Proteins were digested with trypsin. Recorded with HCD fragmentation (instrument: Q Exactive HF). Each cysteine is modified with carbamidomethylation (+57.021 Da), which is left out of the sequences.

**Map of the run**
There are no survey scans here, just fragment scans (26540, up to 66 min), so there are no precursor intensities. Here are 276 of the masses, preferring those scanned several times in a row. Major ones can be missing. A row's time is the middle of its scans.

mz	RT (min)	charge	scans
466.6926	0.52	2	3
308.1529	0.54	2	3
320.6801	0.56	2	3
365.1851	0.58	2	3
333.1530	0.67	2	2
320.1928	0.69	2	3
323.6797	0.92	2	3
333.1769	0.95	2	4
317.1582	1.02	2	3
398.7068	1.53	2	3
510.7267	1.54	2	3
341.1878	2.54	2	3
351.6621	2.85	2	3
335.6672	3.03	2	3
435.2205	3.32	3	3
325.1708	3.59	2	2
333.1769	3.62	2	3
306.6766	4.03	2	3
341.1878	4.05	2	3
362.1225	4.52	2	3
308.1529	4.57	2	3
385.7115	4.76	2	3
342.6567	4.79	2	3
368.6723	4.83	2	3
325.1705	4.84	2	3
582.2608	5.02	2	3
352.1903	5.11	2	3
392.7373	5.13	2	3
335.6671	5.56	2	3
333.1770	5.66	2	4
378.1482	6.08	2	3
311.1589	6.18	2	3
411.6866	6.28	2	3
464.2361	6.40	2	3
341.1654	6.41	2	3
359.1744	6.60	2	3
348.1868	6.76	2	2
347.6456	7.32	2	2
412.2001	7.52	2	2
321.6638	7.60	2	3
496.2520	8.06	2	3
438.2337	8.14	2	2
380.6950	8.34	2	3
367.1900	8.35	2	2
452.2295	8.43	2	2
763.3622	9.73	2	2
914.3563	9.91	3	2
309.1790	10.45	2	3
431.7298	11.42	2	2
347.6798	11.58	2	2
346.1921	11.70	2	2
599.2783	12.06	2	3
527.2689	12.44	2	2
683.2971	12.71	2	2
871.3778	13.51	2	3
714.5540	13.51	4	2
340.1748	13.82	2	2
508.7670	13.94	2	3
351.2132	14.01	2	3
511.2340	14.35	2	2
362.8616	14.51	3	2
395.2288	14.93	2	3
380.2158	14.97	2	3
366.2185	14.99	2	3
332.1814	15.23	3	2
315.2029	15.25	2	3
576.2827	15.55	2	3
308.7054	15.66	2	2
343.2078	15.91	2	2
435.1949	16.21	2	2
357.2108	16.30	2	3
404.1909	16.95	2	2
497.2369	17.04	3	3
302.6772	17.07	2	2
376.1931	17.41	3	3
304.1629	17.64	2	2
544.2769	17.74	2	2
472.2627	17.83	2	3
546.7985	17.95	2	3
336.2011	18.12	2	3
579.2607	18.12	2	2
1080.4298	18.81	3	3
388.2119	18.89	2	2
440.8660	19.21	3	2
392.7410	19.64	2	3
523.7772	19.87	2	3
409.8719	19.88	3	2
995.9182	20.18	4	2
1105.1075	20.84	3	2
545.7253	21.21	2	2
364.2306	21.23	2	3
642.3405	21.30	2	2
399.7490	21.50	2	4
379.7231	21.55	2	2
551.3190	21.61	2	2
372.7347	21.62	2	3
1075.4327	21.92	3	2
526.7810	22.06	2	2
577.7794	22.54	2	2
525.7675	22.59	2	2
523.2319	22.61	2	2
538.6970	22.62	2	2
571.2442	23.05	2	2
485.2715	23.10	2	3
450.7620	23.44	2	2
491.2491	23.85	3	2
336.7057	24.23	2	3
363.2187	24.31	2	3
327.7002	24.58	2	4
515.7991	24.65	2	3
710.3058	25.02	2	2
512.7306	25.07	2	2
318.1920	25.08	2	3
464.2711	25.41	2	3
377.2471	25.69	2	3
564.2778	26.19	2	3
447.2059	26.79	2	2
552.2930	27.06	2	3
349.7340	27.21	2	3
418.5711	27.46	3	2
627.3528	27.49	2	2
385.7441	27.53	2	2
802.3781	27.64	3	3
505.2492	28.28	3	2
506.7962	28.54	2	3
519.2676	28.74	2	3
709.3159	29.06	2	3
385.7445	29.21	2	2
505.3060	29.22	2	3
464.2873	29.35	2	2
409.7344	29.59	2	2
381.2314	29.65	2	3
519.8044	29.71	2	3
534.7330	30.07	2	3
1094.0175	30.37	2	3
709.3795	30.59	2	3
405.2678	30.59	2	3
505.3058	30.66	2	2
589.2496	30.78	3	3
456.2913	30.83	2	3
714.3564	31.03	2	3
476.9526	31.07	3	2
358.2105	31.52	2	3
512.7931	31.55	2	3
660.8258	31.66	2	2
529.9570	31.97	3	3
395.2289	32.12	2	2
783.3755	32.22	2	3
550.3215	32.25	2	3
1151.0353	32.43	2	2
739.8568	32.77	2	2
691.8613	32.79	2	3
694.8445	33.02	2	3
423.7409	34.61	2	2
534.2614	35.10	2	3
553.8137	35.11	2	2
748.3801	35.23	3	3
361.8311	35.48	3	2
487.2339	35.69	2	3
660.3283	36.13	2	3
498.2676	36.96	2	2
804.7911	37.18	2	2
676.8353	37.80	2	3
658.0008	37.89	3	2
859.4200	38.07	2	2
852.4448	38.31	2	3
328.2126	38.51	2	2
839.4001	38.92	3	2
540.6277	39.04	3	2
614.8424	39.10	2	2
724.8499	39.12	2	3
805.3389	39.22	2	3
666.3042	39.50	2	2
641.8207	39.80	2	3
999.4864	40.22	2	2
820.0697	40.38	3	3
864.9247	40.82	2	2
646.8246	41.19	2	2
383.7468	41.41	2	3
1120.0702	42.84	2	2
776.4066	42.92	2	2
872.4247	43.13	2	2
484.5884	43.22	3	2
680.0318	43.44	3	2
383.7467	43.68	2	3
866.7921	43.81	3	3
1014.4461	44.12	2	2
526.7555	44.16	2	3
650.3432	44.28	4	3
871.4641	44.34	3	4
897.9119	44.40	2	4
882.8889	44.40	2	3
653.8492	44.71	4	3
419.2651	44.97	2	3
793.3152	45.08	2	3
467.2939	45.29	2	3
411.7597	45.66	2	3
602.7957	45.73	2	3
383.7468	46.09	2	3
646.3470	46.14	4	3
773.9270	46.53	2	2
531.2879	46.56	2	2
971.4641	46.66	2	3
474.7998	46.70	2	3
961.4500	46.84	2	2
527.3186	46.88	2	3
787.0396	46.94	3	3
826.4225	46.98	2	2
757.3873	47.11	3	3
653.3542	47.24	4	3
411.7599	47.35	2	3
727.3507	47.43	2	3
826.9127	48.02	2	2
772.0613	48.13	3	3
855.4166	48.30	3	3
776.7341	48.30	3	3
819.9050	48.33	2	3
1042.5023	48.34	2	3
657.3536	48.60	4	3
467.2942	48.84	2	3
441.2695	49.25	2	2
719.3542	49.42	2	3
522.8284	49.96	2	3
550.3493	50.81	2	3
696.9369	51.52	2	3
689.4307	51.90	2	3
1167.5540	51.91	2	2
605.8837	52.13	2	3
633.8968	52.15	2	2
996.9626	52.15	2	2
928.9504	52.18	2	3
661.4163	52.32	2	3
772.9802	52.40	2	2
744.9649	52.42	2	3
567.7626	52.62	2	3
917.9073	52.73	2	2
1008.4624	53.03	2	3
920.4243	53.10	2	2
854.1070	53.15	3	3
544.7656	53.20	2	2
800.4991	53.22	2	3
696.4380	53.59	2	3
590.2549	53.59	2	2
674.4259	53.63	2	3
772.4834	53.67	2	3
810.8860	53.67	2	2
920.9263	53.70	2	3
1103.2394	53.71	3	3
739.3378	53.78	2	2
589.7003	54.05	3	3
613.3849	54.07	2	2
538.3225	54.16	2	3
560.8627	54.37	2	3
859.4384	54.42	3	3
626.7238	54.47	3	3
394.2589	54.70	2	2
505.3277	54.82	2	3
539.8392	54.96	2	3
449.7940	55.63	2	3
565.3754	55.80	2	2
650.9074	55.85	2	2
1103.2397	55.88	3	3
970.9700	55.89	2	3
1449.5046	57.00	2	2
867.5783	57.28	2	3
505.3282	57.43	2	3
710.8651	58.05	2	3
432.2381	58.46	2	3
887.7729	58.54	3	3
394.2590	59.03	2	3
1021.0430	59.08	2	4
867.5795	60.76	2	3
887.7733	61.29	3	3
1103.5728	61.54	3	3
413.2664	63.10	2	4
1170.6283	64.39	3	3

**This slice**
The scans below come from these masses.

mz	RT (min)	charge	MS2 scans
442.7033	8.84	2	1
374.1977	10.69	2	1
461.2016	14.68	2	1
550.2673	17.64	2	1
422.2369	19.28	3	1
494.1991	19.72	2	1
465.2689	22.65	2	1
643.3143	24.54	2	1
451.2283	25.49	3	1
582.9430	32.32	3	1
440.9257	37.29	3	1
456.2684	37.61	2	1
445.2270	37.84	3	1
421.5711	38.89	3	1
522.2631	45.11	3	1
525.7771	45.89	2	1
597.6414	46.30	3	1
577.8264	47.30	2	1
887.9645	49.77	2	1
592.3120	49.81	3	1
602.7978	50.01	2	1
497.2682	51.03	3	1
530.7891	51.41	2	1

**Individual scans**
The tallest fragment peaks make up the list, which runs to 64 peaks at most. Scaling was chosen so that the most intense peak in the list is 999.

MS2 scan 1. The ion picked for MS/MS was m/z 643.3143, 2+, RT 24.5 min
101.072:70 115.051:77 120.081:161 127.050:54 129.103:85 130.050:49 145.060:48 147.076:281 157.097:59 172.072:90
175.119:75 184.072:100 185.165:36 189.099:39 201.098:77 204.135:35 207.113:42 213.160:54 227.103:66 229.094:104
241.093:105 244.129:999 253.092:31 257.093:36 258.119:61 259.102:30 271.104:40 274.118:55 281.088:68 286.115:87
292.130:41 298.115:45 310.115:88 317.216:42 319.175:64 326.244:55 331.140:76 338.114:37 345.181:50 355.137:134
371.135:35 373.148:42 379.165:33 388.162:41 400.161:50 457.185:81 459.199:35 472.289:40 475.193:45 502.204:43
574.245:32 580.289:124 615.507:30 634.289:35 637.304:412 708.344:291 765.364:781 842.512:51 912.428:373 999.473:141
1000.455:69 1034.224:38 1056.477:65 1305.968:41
Fragment assignments: no assignments
Proposed peptide: unassigned

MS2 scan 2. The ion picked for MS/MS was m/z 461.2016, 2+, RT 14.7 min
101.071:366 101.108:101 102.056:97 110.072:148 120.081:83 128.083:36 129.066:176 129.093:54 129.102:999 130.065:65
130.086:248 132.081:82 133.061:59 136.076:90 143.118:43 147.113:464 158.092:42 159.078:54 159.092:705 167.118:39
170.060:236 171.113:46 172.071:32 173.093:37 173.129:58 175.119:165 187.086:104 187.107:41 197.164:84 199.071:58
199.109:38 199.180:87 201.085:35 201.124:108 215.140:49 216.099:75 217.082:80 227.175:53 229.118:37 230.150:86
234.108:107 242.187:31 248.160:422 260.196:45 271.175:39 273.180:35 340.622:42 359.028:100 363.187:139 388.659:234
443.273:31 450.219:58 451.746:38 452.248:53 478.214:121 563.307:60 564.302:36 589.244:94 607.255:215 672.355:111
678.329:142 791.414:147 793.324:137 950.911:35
Fragment assignments:
129.102 → y1-H2O
159.092 → imm W
147.113 → y1
101.071 → a2
130.086 → y1-NH3
388.659 → y6-NH3++
607.255 → y5
129.066 → b2
363.187 → y3
793.324 → y6
478.214 → y4
101.108 → imm K
102.056 → imm E
589.244 → y5-H2O
Proposed peptide: GAWEDSEK
How sure: high

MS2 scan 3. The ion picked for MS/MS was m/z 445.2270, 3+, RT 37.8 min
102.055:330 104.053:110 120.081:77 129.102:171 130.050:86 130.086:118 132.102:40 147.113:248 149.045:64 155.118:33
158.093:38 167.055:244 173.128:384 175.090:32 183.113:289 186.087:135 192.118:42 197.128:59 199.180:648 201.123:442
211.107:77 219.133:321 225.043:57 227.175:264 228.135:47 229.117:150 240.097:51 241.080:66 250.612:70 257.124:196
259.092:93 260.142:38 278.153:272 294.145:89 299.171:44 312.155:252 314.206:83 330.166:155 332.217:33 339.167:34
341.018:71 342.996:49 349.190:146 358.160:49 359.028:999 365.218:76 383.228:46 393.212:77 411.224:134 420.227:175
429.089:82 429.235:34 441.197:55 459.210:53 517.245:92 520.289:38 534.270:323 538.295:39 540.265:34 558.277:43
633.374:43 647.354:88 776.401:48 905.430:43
Fragment assignments:
201.123 → a2
102.055 → a1
534.270 → y5
278.153 → y2
312.155 → b3-H2O
147.113 → y1
257.124 → internal NAA
420.227 → y4
129.102 → y1-H2O
330.166 → b3
229.117 → b2
349.190 → y3
411.224 → b4-H2O
130.086 → y1-NH3
104.053 → imm M
517.245 → y5-NH3
647.354 → y6
211.107 → b2-H2O
459.210 → internal TVEE
358.160 → internal VEE
776.401 → y7
299.171 → internal INA
558.277 → b5
260.142 → y2-H2O
540.265 → b5-H2O
429.235 → b4
Proposed peptide: EVTVEEINAAMK
How sure: high

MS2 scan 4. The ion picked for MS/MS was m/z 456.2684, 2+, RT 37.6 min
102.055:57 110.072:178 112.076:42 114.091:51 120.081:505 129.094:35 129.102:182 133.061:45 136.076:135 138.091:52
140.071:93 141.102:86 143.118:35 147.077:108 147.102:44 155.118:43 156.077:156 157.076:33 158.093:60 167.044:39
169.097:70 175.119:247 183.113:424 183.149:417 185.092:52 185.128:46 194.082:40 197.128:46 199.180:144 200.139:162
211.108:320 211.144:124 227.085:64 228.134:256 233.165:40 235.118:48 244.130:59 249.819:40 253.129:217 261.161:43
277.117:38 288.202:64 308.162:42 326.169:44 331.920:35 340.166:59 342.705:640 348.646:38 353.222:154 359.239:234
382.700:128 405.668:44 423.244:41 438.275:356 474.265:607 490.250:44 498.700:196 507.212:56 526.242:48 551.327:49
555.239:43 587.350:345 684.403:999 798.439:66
Fragment assignments:
684.403 → y6
342.705 → y6++
474.265 → y4
183.149 → internal PI-CO
438.275 → b4
587.350 → y5
211.108 → b2-NH3
228.134 → b2
175.119 → y1
359.239 → y3
200.139 → a2
211.144 → internal PI
798.439 → y7
288.202 → y2
158.093 → y1-NH3
185.128 → internal AL
326.169 → internal PID
308.162 → b3-NH3
Proposed peptide: LNPIDALR
How sure: high

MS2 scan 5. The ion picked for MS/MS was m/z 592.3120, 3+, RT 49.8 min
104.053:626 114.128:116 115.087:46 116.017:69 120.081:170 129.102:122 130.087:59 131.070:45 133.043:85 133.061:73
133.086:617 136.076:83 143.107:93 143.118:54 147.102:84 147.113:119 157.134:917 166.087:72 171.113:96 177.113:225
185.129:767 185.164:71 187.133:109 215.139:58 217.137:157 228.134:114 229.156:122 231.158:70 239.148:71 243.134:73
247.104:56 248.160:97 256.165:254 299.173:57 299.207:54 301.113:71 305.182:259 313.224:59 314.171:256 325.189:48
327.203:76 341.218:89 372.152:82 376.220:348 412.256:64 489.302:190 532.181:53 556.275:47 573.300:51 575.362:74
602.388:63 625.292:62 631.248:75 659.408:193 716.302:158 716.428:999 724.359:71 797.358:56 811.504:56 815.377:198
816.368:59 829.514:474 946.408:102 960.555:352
Fragment assignments:
716.428 → y8
157.134 → a2
185.129 → b2
104.053 → imm M
829.514 → y9
960.555 → y10
376.220 → y4
305.182 → y3
256.165 → b3
815.377 → b9
659.408 → y7
489.302 → y5
716.302 → b8
129.102 → y1-H2O
147.113 → y1
228.134 → internal LGG
946.408 → b10
248.160 → y2
171.113 → internal LG
341.218 → internal LGGL
133.043 → imm C(cam)
327.203 → b4
301.113 → internal AGGD
602.388 → y6
130.087 → y1-NH3
797.358 → b9-H2O
811.504 → y9-H2O
143.118 → internal LG-CO
299.207 → a4
556.275 → b7
Proposed peptide: ALAAGGDCVMLGGLLAGTK
How sure: high

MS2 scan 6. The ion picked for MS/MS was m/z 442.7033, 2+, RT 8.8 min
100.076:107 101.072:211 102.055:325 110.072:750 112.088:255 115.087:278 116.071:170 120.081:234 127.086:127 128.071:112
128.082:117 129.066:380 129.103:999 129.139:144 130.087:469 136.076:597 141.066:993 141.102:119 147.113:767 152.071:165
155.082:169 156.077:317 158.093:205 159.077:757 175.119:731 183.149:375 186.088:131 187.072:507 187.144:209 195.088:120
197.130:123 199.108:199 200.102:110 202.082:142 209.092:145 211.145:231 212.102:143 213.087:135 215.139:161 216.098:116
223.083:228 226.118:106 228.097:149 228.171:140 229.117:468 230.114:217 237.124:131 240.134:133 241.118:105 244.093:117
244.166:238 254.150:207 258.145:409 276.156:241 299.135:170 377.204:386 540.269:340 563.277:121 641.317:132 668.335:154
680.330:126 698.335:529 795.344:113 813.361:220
Fragment assignments:
129.103 → y1-H2O
147.113 → y1
159.077 → a2
136.076 → imm Y
698.335 → y6
187.072 → b2
130.087 → y1-NH3
258.145 → y2-H2O
377.204 → y3
540.269 → y4
102.055 → imm E
276.156 → y2
813.361 → y7
641.317 → y5
680.330 → y6-H2O
244.093 → b3
216.098 → a3
795.344 → y7-H2O
Proposed peptide: ADGTYTEK
How sure: high

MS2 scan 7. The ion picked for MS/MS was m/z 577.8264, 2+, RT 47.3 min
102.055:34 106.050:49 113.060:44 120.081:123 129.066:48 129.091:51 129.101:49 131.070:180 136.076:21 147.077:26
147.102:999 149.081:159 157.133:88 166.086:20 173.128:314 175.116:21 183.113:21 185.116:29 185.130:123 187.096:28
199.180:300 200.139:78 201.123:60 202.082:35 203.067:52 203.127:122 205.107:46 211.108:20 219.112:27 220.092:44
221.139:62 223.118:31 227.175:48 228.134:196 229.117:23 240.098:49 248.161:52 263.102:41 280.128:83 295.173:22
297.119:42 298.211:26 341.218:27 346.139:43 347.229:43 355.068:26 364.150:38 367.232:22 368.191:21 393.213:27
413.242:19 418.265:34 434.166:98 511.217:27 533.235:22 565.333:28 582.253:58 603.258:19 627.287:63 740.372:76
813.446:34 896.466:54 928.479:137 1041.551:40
Fragment assignments:
199.180 → a2
928.479 → y8
120.081 → imm F
248.161 → y2
129.101 → y1-H2O
227.175 → b2
347.229 → y3
1041.551 → y9
418.265 → y4
813.446 → y7
565.333 → y5
Proposed peptide: IIDTFFAVTK
How sure: high

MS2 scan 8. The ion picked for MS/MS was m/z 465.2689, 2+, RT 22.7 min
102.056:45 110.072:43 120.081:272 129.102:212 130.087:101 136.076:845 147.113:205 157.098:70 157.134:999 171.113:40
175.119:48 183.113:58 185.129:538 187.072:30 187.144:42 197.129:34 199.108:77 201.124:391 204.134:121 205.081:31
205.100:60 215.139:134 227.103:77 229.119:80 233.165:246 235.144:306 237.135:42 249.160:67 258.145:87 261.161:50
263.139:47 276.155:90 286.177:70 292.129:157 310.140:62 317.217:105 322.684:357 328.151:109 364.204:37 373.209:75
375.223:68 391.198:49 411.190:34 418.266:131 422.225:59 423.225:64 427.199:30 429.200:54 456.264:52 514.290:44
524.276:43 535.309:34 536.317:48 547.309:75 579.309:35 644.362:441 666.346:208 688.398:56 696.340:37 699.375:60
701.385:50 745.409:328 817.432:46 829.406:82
Fragment assignments:
157.134 → a2
185.129 → b2
644.362 → y6
201.124 → y4-NH3++
322.684 → y6++
745.409 → y7
129.102 → y1-H2O
147.113 → y1
215.139 → internal IT
418.266 → y4
204.134 → y2
328.151 → internal TPE
317.217 → y3
130.087 → y1-NH3
227.103 → internal PE
199.108 → internal TP
547.309 → y5
373.209 → y7++
286.177 → b3
310.140 → internal TPE-H2O
429.200 → internal TPET
456.264 → p-H2O++
102.056 → imm E
187.144 → internal IT-CO
171.113 → internal LG
364.204 → y7-H2O++
197.129 → internal IT-H2O
Proposed peptide: AITPETLGK
How sure: high

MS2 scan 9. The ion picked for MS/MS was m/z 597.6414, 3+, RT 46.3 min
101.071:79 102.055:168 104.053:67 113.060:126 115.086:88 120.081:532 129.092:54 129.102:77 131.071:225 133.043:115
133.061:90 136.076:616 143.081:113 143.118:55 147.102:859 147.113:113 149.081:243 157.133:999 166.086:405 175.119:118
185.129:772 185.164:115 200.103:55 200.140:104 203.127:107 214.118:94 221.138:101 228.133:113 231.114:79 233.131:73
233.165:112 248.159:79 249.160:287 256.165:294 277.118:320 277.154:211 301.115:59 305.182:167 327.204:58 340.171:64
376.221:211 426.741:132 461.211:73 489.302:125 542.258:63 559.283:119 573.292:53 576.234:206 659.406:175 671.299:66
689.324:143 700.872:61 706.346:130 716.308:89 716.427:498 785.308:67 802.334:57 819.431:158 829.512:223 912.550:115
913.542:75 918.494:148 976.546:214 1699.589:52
Relative to scan 5, the neutral mass is about 15.99 Da heavier. The peaks in common include that scan's y1, y2, y3, y4, y5, y7, y8 and y9. Moved by the same mass: scan 5's y10 to 976.546.
Fragment assignments:
157.133 → a2
185.129 → b2
716.427 → y8
256.165 → b3
829.512 → y9
976.546 → y10
376.221 → y4
659.406 → y7
305.182 → y3
489.302 → y5
133.043 → imm C(cam)
912.550 → y10-CH4SO
228.133 → internal LGG
147.113 → y1
716.308 → b8
248.159 → y2
129.102 → y1-H2O
104.053 → imm M
301.115 → internal AGGD
327.204 → b4
200.103 → internal AAG
Proposed peptide: ALAAGGDCVM[Oxidation]LGGLLAGTK
How sure: high

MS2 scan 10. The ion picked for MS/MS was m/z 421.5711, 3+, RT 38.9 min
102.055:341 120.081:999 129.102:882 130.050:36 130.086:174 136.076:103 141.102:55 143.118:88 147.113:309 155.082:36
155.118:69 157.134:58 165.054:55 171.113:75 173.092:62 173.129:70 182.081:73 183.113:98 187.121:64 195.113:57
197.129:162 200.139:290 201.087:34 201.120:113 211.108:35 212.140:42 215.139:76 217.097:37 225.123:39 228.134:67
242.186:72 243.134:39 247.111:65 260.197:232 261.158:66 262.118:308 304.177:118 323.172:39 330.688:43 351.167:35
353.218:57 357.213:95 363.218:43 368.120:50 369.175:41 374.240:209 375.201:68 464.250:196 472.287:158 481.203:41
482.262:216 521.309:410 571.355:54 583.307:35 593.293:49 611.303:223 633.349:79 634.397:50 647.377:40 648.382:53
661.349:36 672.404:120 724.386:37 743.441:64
Fragment assignments:
120.081 → imm F
129.102 → y1-H2O
521.309 → y4
102.055 → a1
147.113 → y1
262.118 → internal FN
200.139 → internal NL-CO
260.197 → y2
611.303 → b5-H2O
482.262 → b4-H2O
374.240 → y3
130.086 → y1-NH3
357.213 → y3-NH3
215.139 → a2
242.186 → y2-H2O
375.201 → internal LFN
228.134 → internal NL
261.158 → y4++
353.218 → b3-H2O
634.397 → y5
225.123 → b2-H2O
243.134 → b2
724.386 → b6-H2O
Proposed peptide: ELKEELFNLK
How sure: high

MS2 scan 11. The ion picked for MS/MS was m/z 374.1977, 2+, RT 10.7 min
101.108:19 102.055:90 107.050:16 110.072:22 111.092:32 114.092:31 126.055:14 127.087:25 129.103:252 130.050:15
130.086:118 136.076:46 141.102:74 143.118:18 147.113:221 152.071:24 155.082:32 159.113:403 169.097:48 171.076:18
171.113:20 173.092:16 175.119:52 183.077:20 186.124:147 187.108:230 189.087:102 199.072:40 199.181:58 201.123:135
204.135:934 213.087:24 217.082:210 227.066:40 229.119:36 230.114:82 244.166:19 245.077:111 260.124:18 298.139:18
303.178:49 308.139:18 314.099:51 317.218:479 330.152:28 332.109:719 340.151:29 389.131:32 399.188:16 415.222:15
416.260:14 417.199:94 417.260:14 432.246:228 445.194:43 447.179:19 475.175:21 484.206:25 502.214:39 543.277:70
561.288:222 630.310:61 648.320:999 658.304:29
Fragment assignments:
648.320 → y6
204.135 → y2
332.109 → internal SED
317.218 → y3
159.113 → a2
129.103 → y1-H2O
187.108 → b2
432.246 → y4
561.288 → y5
147.113 → y1
217.082 → internal SE
186.124 → y2-H2O
201.123 → internal DI-CO
130.086 → y1-NH3
245.077 → internal ED
189.087 → internal SE-CO
102.055 → imm E
543.277 → y5-H2O
630.310 → y6-H2O
314.099 → internal SED-H2O
169.097 → b2-H2O
445.194 → internal SEDI
227.066 → internal ED-H2O
199.072 → internal SE-H2O
229.119 → internal DI
171.113 → internal IG
101.108 → imm K
143.118 → internal IG-CO
298.139 → b3-H2O
415.222 → y4-NH3
Proposed peptide: VSEDIGK
How sure: high

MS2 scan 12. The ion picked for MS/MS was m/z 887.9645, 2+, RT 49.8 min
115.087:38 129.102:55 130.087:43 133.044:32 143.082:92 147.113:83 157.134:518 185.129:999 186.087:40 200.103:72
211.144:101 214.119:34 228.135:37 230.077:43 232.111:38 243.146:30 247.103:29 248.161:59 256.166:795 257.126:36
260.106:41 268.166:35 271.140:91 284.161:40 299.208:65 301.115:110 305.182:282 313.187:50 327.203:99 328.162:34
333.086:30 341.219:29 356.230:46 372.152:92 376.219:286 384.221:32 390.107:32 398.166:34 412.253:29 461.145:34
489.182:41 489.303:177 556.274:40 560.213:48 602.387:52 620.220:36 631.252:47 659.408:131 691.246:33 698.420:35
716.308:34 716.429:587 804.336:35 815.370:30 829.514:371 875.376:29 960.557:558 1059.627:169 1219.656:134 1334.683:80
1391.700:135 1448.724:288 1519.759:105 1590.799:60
The same neutral mass as scan 5, in a different charge state and at about the same time. Shared peaks include scan 5's y3, y4, y5, y6, y7, y8, y9 and y10.
Fragment assignments:
185.129 → b2
256.166 → b3
716.429 → y8
960.557 → y10
157.134 → a2
829.514 → y9
1448.724 → y15
376.219 → y4
305.182 → y3
489.303 → y5
1059.627 → y11
1391.700 → y14
1219.656 → y12
659.408 → y7
301.115 → internal AGGD
1519.759 → y16
327.203 → b4
143.082 → internal AA
147.113 → y1
1334.683 → y13
200.103 → internal AAG
299.208 → a4
1590.799 → y17
248.161 → y2
129.102 → y1-H2O
602.387 → y6
313.187 → internal LAAG
356.230 → a5
130.087 → y1-NH3
230.077 → internal GGD
260.106 → internal CV
556.274 → b7
186.087 → internal AGG
115.087 → internal AA-CO
232.111 → internal CV-CO
228.135 → internal LGG
257.126 → internal AAGG
698.420 → y8-H2O
716.308 → b8
384.221 → b5
390.107 → internal GGDC
133.044 → imm C(cam)
815.370 → b9
333.086 → internal GDC
341.219 → internal LGGL
Proposed peptide: ALAAGGDCVMLGGLLAGTK
How sure: high

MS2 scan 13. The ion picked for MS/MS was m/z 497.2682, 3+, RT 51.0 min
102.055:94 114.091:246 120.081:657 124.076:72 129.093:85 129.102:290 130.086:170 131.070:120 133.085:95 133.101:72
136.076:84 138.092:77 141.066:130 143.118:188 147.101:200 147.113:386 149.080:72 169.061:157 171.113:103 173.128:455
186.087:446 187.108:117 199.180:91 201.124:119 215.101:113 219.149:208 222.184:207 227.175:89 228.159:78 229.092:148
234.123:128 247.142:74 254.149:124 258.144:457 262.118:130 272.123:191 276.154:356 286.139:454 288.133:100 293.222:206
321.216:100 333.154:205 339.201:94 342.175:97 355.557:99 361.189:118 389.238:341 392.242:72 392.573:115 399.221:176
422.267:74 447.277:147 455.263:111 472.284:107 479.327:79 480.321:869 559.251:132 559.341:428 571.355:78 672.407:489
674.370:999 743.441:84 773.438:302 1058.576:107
Fragment assignments:
674.370 → y6
120.081 → imm F
258.144 → y2-H2O
286.139 → internal DGL
186.087 → b2
559.341 → y5
147.113 → y1
276.154 → y2
389.238 → y3
773.438 → y7
129.102 → y1-H2O
333.154 → b3
272.123 → internal VDG
399.221 → internal DGLL
130.086 → y1-NH3
169.061 → b2-NH3
361.189 → internal NFV
1058.576 → y10
102.055 → imm E
Proposed peptide: ANFVDGLVDGLLEK
How sure: high

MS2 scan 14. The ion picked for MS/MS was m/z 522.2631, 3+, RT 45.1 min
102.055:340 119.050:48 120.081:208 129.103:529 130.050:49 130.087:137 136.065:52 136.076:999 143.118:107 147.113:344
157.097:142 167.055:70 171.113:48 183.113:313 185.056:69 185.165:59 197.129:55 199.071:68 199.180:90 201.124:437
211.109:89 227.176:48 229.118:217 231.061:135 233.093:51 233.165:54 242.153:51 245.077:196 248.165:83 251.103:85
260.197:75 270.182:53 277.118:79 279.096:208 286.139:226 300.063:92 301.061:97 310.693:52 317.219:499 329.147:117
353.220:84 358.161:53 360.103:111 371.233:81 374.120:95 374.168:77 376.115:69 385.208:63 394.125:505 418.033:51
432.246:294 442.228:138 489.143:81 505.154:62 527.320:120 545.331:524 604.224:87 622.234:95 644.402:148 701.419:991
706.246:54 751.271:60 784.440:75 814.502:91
Fragment assignments:
136.076 → imm Y
701.419 → y7
129.103 → y1-H2O
545.331 → y5
394.125 → internal YDD
317.219 → y3
201.124 → a2
147.113 → y1
102.055 → a1
432.246 → y4
286.139 → internal IDG
229.118 → b2
279.096 → internal YD
245.077 → internal DE
644.402 → y6
157.097 → internal GV
130.087 → y1-NH3
231.061 → internal DD
527.320 → y5-H2O
360.103 → internal DDE
143.118 → internal IG-CO
622.234 → b5
814.502 → y8
211.109 → b2-H2O
604.224 → b5-H2O
251.103 → internal YD-CO
374.168 → b3-H2O
260.197 → y2
385.208 → internal GVID
270.182 → internal IGV
358.161 → internal DEI
171.113 → internal IG
Proposed peptide: EVYDDEIGVIDGIK
How sure: high

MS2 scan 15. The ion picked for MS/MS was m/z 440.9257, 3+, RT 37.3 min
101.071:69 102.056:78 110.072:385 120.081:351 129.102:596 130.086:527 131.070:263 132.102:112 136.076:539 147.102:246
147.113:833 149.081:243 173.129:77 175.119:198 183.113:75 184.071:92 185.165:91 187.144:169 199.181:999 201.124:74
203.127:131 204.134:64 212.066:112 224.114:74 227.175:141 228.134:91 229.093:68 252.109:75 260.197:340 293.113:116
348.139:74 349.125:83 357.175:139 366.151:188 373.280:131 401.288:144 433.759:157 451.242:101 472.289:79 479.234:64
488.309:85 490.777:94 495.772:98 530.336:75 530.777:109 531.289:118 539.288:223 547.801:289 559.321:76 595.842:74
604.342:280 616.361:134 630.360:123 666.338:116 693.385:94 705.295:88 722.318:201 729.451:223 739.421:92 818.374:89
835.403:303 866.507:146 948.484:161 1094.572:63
Fragment assignments:
199.181 → a2
147.113 → y1
129.102 → y1-H2O
130.086 → y1-NH3
110.072 → imm H
260.197 → y2
547.801 → y9++
604.342 → y10++
729.451 → y6
539.288 → y9-NH3++
366.151 → internal NNH
187.144 → y3++
948.484 → b8
433.759 → y7++
866.507 → y7
227.175 → b2
357.175 → internal LQD
616.361 → y5
373.280 → y3
531.289 → b9++
490.777 → y8++
228.134 → internal IN
488.309 → y4
252.109 → internal NH
224.114 → internal NH-CO
101.071 → imm Q
229.093 → internal NN
479.234 → internal INNH
Proposed peptide: IINNHLQDLLK
How sure: high

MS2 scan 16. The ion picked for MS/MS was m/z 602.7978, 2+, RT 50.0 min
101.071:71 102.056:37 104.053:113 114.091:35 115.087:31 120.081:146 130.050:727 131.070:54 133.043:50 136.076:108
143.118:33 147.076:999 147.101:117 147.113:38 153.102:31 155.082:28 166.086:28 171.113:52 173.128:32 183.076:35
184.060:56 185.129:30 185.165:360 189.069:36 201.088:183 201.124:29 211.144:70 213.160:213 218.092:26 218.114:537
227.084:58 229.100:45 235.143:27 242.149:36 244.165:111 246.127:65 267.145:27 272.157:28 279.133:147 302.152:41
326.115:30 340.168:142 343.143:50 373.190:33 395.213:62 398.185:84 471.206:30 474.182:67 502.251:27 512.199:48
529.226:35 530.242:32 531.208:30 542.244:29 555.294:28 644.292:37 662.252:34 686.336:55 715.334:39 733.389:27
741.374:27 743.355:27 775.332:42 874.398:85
Fragment assignments:
147.076 → y1
130.050 → y1-NH3
218.114 → y2
185.165 → a2
213.160 → b2
201.088 → y2-NH3
104.053 → imm M
874.398 → b9
101.071 → imm Q
686.336 → b7
171.113 → internal GL
343.143 → internal MGGP
229.100 → internal PM
302.152 → internal MGL
189.069 → internal MG
242.149 → internal GLA
143.118 → internal GL-CO
373.190 → internal MGLA
530.242 → internal PMMGL
185.129 → internal LA
155.082 → internal GP
555.294 → b6
Proposed peptide: LVMGGPMMGLAQ
How sure: high

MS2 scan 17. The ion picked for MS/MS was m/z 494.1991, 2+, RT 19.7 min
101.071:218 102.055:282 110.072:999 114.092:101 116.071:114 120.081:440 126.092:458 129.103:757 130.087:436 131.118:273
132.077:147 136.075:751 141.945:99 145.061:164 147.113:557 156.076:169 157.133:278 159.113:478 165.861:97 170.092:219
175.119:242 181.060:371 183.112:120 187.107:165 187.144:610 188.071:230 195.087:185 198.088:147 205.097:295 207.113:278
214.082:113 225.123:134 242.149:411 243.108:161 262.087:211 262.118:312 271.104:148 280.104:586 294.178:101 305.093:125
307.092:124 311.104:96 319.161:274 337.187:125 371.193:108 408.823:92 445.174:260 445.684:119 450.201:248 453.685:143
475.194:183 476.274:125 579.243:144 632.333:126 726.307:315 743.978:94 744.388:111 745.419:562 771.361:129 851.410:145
Fragment assignments:
129.103 → y1-H2O
147.113 → y1
120.081 → imm F
130.087 → y1-NH3
726.307 → y6
102.055 → imm E
319.161 → y3
450.201 → y4
262.087 → b2
198.088 → b2-CH4SO
579.243 → y5
Proposed peptide: NM[Oxidation]FEMGDK
How sure: high

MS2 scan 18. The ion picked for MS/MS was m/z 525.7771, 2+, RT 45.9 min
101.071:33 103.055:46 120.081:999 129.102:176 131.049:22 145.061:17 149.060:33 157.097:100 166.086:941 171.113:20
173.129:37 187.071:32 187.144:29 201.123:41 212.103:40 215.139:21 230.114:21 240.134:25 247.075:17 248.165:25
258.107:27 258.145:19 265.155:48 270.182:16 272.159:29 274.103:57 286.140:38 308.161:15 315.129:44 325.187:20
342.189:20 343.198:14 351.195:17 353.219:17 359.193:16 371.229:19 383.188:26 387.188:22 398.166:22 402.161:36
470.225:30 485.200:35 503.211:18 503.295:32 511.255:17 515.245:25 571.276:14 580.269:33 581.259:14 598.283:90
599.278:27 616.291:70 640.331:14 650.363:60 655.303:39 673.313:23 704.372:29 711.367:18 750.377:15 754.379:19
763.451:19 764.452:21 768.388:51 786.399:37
Fragment assignments:
120.081 → imm F
166.086 → y1
129.102 → internal GV-CO
157.097 → internal GV
598.283 → b6-H2O
616.291 → b6
274.103 → internal SGE
768.388 → b8-H2O
265.155 → y2
315.129 → internal GEQ
201.123 → b2
212.103 → internal QT-H2O
786.399 → b8
173.129 → a2
402.161 → internal SGEQ
101.071 → imm Q
187.071 → internal GE
187.144 → internal TI-CO
272.159 → internal TIG
258.107 → internal EQ
240.134 → b3-H2O
515.245 → b5
387.188 → b4
230.114 → internal QT
215.139 → internal TI
171.113 → internal IG
325.187 → internal QTI-H2O
258.145 → b3
371.229 → internal TIGV
711.367 → b7-H2O
145.061 → internal SG
270.182 → internal IGV
359.193 → a4
343.198 → internal QTI
Proposed peptide: LSGEQTIGVF
How sure: high

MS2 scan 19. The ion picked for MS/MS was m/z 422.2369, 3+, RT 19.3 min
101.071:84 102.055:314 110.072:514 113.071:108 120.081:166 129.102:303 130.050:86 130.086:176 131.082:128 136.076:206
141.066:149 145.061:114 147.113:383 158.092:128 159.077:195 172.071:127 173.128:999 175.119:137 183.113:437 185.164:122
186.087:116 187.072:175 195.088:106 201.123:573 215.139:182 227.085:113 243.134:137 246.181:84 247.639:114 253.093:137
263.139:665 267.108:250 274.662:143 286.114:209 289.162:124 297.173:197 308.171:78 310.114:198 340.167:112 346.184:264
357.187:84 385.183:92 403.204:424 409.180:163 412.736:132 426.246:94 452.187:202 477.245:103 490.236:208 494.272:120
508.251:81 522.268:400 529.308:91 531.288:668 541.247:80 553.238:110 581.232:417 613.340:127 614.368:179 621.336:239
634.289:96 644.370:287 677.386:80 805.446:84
Fragment assignments:
531.288 → y5
110.072 → imm H
522.268 → b5
147.113 → y1
129.102 → y1-H2O
644.370 → y6
621.336 → b6
286.114 → internal GNN
310.114 → internal GHD
130.086 → y1-NH3
409.180 → internal GHDV
494.272 → a5
385.183 → internal GNNV
246.181 → y2
308.171 → b3
Proposed peptide: IGHDVVIGNNVK
How sure: high

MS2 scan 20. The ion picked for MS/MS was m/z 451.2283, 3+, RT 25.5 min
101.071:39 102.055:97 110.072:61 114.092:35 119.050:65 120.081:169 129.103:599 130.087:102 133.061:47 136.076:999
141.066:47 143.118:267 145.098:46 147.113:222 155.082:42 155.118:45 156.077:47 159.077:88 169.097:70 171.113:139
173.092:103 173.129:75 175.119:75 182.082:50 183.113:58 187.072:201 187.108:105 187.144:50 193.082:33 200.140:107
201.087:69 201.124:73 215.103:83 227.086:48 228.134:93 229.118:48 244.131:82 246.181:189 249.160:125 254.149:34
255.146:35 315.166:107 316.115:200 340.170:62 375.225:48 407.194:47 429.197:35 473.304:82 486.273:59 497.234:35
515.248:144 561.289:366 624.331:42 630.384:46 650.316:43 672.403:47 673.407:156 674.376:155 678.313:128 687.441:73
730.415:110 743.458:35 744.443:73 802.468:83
Fragment assignments:
136.076 → imm Y
129.103 → y1-H2O
561.289 → y5
147.113 → y1
316.115 → internal DAE
246.181 → y2
674.376 → y6
515.248 → b5
678.313 → b6
315.166 → b3
130.087 → y1-NH3
102.055 → imm E
244.131 → b2
375.225 → y3
650.316 → a6
429.197 → internal LGEE
497.234 → b5-H2O
Proposed peptide: KDAEAYLGEEVK
How sure: high

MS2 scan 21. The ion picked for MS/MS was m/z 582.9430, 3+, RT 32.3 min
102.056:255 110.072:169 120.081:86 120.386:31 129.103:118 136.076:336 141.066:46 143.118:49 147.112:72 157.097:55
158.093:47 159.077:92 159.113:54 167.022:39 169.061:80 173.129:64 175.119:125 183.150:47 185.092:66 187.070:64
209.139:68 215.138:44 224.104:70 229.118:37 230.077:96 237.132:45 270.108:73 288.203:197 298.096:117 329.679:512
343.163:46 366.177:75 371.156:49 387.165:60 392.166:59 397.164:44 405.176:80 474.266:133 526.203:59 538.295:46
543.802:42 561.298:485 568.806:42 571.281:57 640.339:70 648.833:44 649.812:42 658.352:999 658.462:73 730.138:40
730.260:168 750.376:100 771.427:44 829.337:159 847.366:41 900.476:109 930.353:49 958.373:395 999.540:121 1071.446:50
Fragment assignments:
658.352 → y6
329.679 → y6++
561.298 → y5
958.373 → b8-H2O
136.076 → imm Y
102.056 → a1
288.203 → y2
110.072 → imm H
730.260 → b6-H2O
829.337 → b7-H2O
474.266 → y4
175.119 → y1
999.540 → y9
298.096 → internal CH
900.476 → y8
159.077 → a2
169.061 → b2-H2O
366.177 → internal HVE
270.108 → b3-H2O
640.339 → y6-H2O
209.139 → internal HV-CO
185.092 → internal PS
187.070 → b2
526.203 → internal CHVE
157.097 → internal PS-CO
1071.446 → b9-H2O
371.156 → internal PSGE
158.093 → y1-NH3
237.132 → internal HV
397.164 → internal CHV
771.427 → y7
568.806 → y10++
229.118 → internal VE
Proposed peptide: EGTYCHVELPSGELR
How sure: high

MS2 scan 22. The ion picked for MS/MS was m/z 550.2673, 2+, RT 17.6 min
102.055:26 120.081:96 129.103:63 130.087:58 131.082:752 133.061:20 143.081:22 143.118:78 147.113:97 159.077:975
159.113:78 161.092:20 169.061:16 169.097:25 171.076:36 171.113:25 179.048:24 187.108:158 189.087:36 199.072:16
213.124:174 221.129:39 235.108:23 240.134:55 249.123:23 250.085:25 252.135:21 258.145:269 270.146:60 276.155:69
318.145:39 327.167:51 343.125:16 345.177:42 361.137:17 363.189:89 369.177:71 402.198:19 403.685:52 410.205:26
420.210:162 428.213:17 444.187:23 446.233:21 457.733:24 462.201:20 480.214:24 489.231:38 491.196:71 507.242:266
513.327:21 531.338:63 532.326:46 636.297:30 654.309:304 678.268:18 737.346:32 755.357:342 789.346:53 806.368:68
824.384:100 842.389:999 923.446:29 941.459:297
Fragment assignments:
842.389 → y8
159.077 → b2
131.082 → a2
755.357 → y7
654.309 → y6
941.459 → y9
258.145 → b3
507.242 → y5
420.210 → y4
187.108 → internal VS
824.384 → b9
147.113 → y1
120.081 → imm F
363.189 → y3
143.118 → internal AV-CO
159.113 → internal VS-CO
369.177 → y7-H2O++
276.155 → y2
806.368 → b9-H2O
129.103 → y1-H2O
130.087 → y1-NH3
240.134 → b3-H2O
327.167 → b4-H2O
345.177 → b4
221.129 → internal TF-CO
489.231 → y5-H2O
189.087 → internal ST
171.076 → internal ST-H2O
737.346 → b8
636.297 → y6-H2O
923.446 → y9-H2O
102.055 → imm E
169.097 → internal VS-H2O
171.113 → internal AV
249.123 → internal TF
235.108 → internal FS
161.092 → internal ST-CO
402.198 → y4-H2O
428.213 → b5-H2O
361.137 → internal SGSE
Proposed peptide: SAVSTFSGSEK
How sure: high

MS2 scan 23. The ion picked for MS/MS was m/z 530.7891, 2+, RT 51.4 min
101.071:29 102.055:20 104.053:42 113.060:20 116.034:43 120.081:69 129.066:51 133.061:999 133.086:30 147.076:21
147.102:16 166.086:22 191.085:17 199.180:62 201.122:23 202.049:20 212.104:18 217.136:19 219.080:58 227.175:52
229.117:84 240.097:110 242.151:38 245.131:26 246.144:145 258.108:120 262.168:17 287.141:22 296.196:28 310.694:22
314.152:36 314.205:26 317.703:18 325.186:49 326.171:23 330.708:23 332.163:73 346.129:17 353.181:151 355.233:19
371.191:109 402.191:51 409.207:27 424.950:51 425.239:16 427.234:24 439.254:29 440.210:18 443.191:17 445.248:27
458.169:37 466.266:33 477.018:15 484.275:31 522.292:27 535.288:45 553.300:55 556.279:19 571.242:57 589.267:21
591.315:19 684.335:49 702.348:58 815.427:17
Fragment assignments:
133.061 → y1
353.181 → b3-H2O
246.144 → y2
258.108 → b2
240.097 → b2-H2O
371.191 → b3
229.117 → y2-NH3
332.163 → internal LSM
199.180 → internal LL-CO
219.080 → internal SM
702.348 → b6
553.300 → b5-H2O
227.175 → internal LL
684.335 → b6-H2O
116.034 → y1-NH3
104.053 → imm M
242.151 → internal QL
314.152 → internal LSM-H2O
466.266 → b4-H2O
484.275 → b4
101.071 → imm Q
296.196 → internal LLS-H2O
445.248 → internal LLSM
245.131 → internal ML
314.205 → internal LLS
201.122 → internal LS
102.055 → a1
217.136 → internal ML-CO
355.233 → internal QLL
815.427 → b7
191.085 → internal SM-CO
Proposed peptide: EQLLSMLLN
How sure: high

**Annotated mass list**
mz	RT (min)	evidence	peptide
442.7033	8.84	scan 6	ADGTYTEK
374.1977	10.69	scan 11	VSEDIGK
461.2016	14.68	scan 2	GAWEDSEK
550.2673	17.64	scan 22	SAVSTFSGSEK
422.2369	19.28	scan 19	IGHDVVIGNNVK
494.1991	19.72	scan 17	NM[Oxidation]FEMGDK
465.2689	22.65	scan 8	AITPETLGK
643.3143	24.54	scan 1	unknown
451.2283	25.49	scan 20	KDAEAYLGEEVK
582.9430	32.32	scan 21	EGTYCHVELPSGELR
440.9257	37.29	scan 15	IINNHLQDLLK
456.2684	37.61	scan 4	LNPIDALR
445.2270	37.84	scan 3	EVTVEEINAAMK
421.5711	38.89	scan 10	ELKEELFNLK
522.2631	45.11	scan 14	EVYDDEIGVIDGIK
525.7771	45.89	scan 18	LSGEQTIGVF
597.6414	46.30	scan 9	ALAAGGDCVM[Oxidation]LGGLLAGTK
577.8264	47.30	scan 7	IIDTFFAVTK
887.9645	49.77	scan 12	ALAAGGDCVMLGGLLAGTK
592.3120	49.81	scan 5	ALAAGGDCVMLGGLLAGTK
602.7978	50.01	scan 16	LVMGGPMMGLAQ
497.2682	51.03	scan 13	ANFVDGLVDGLLEK
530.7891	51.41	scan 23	EQLLSMLLN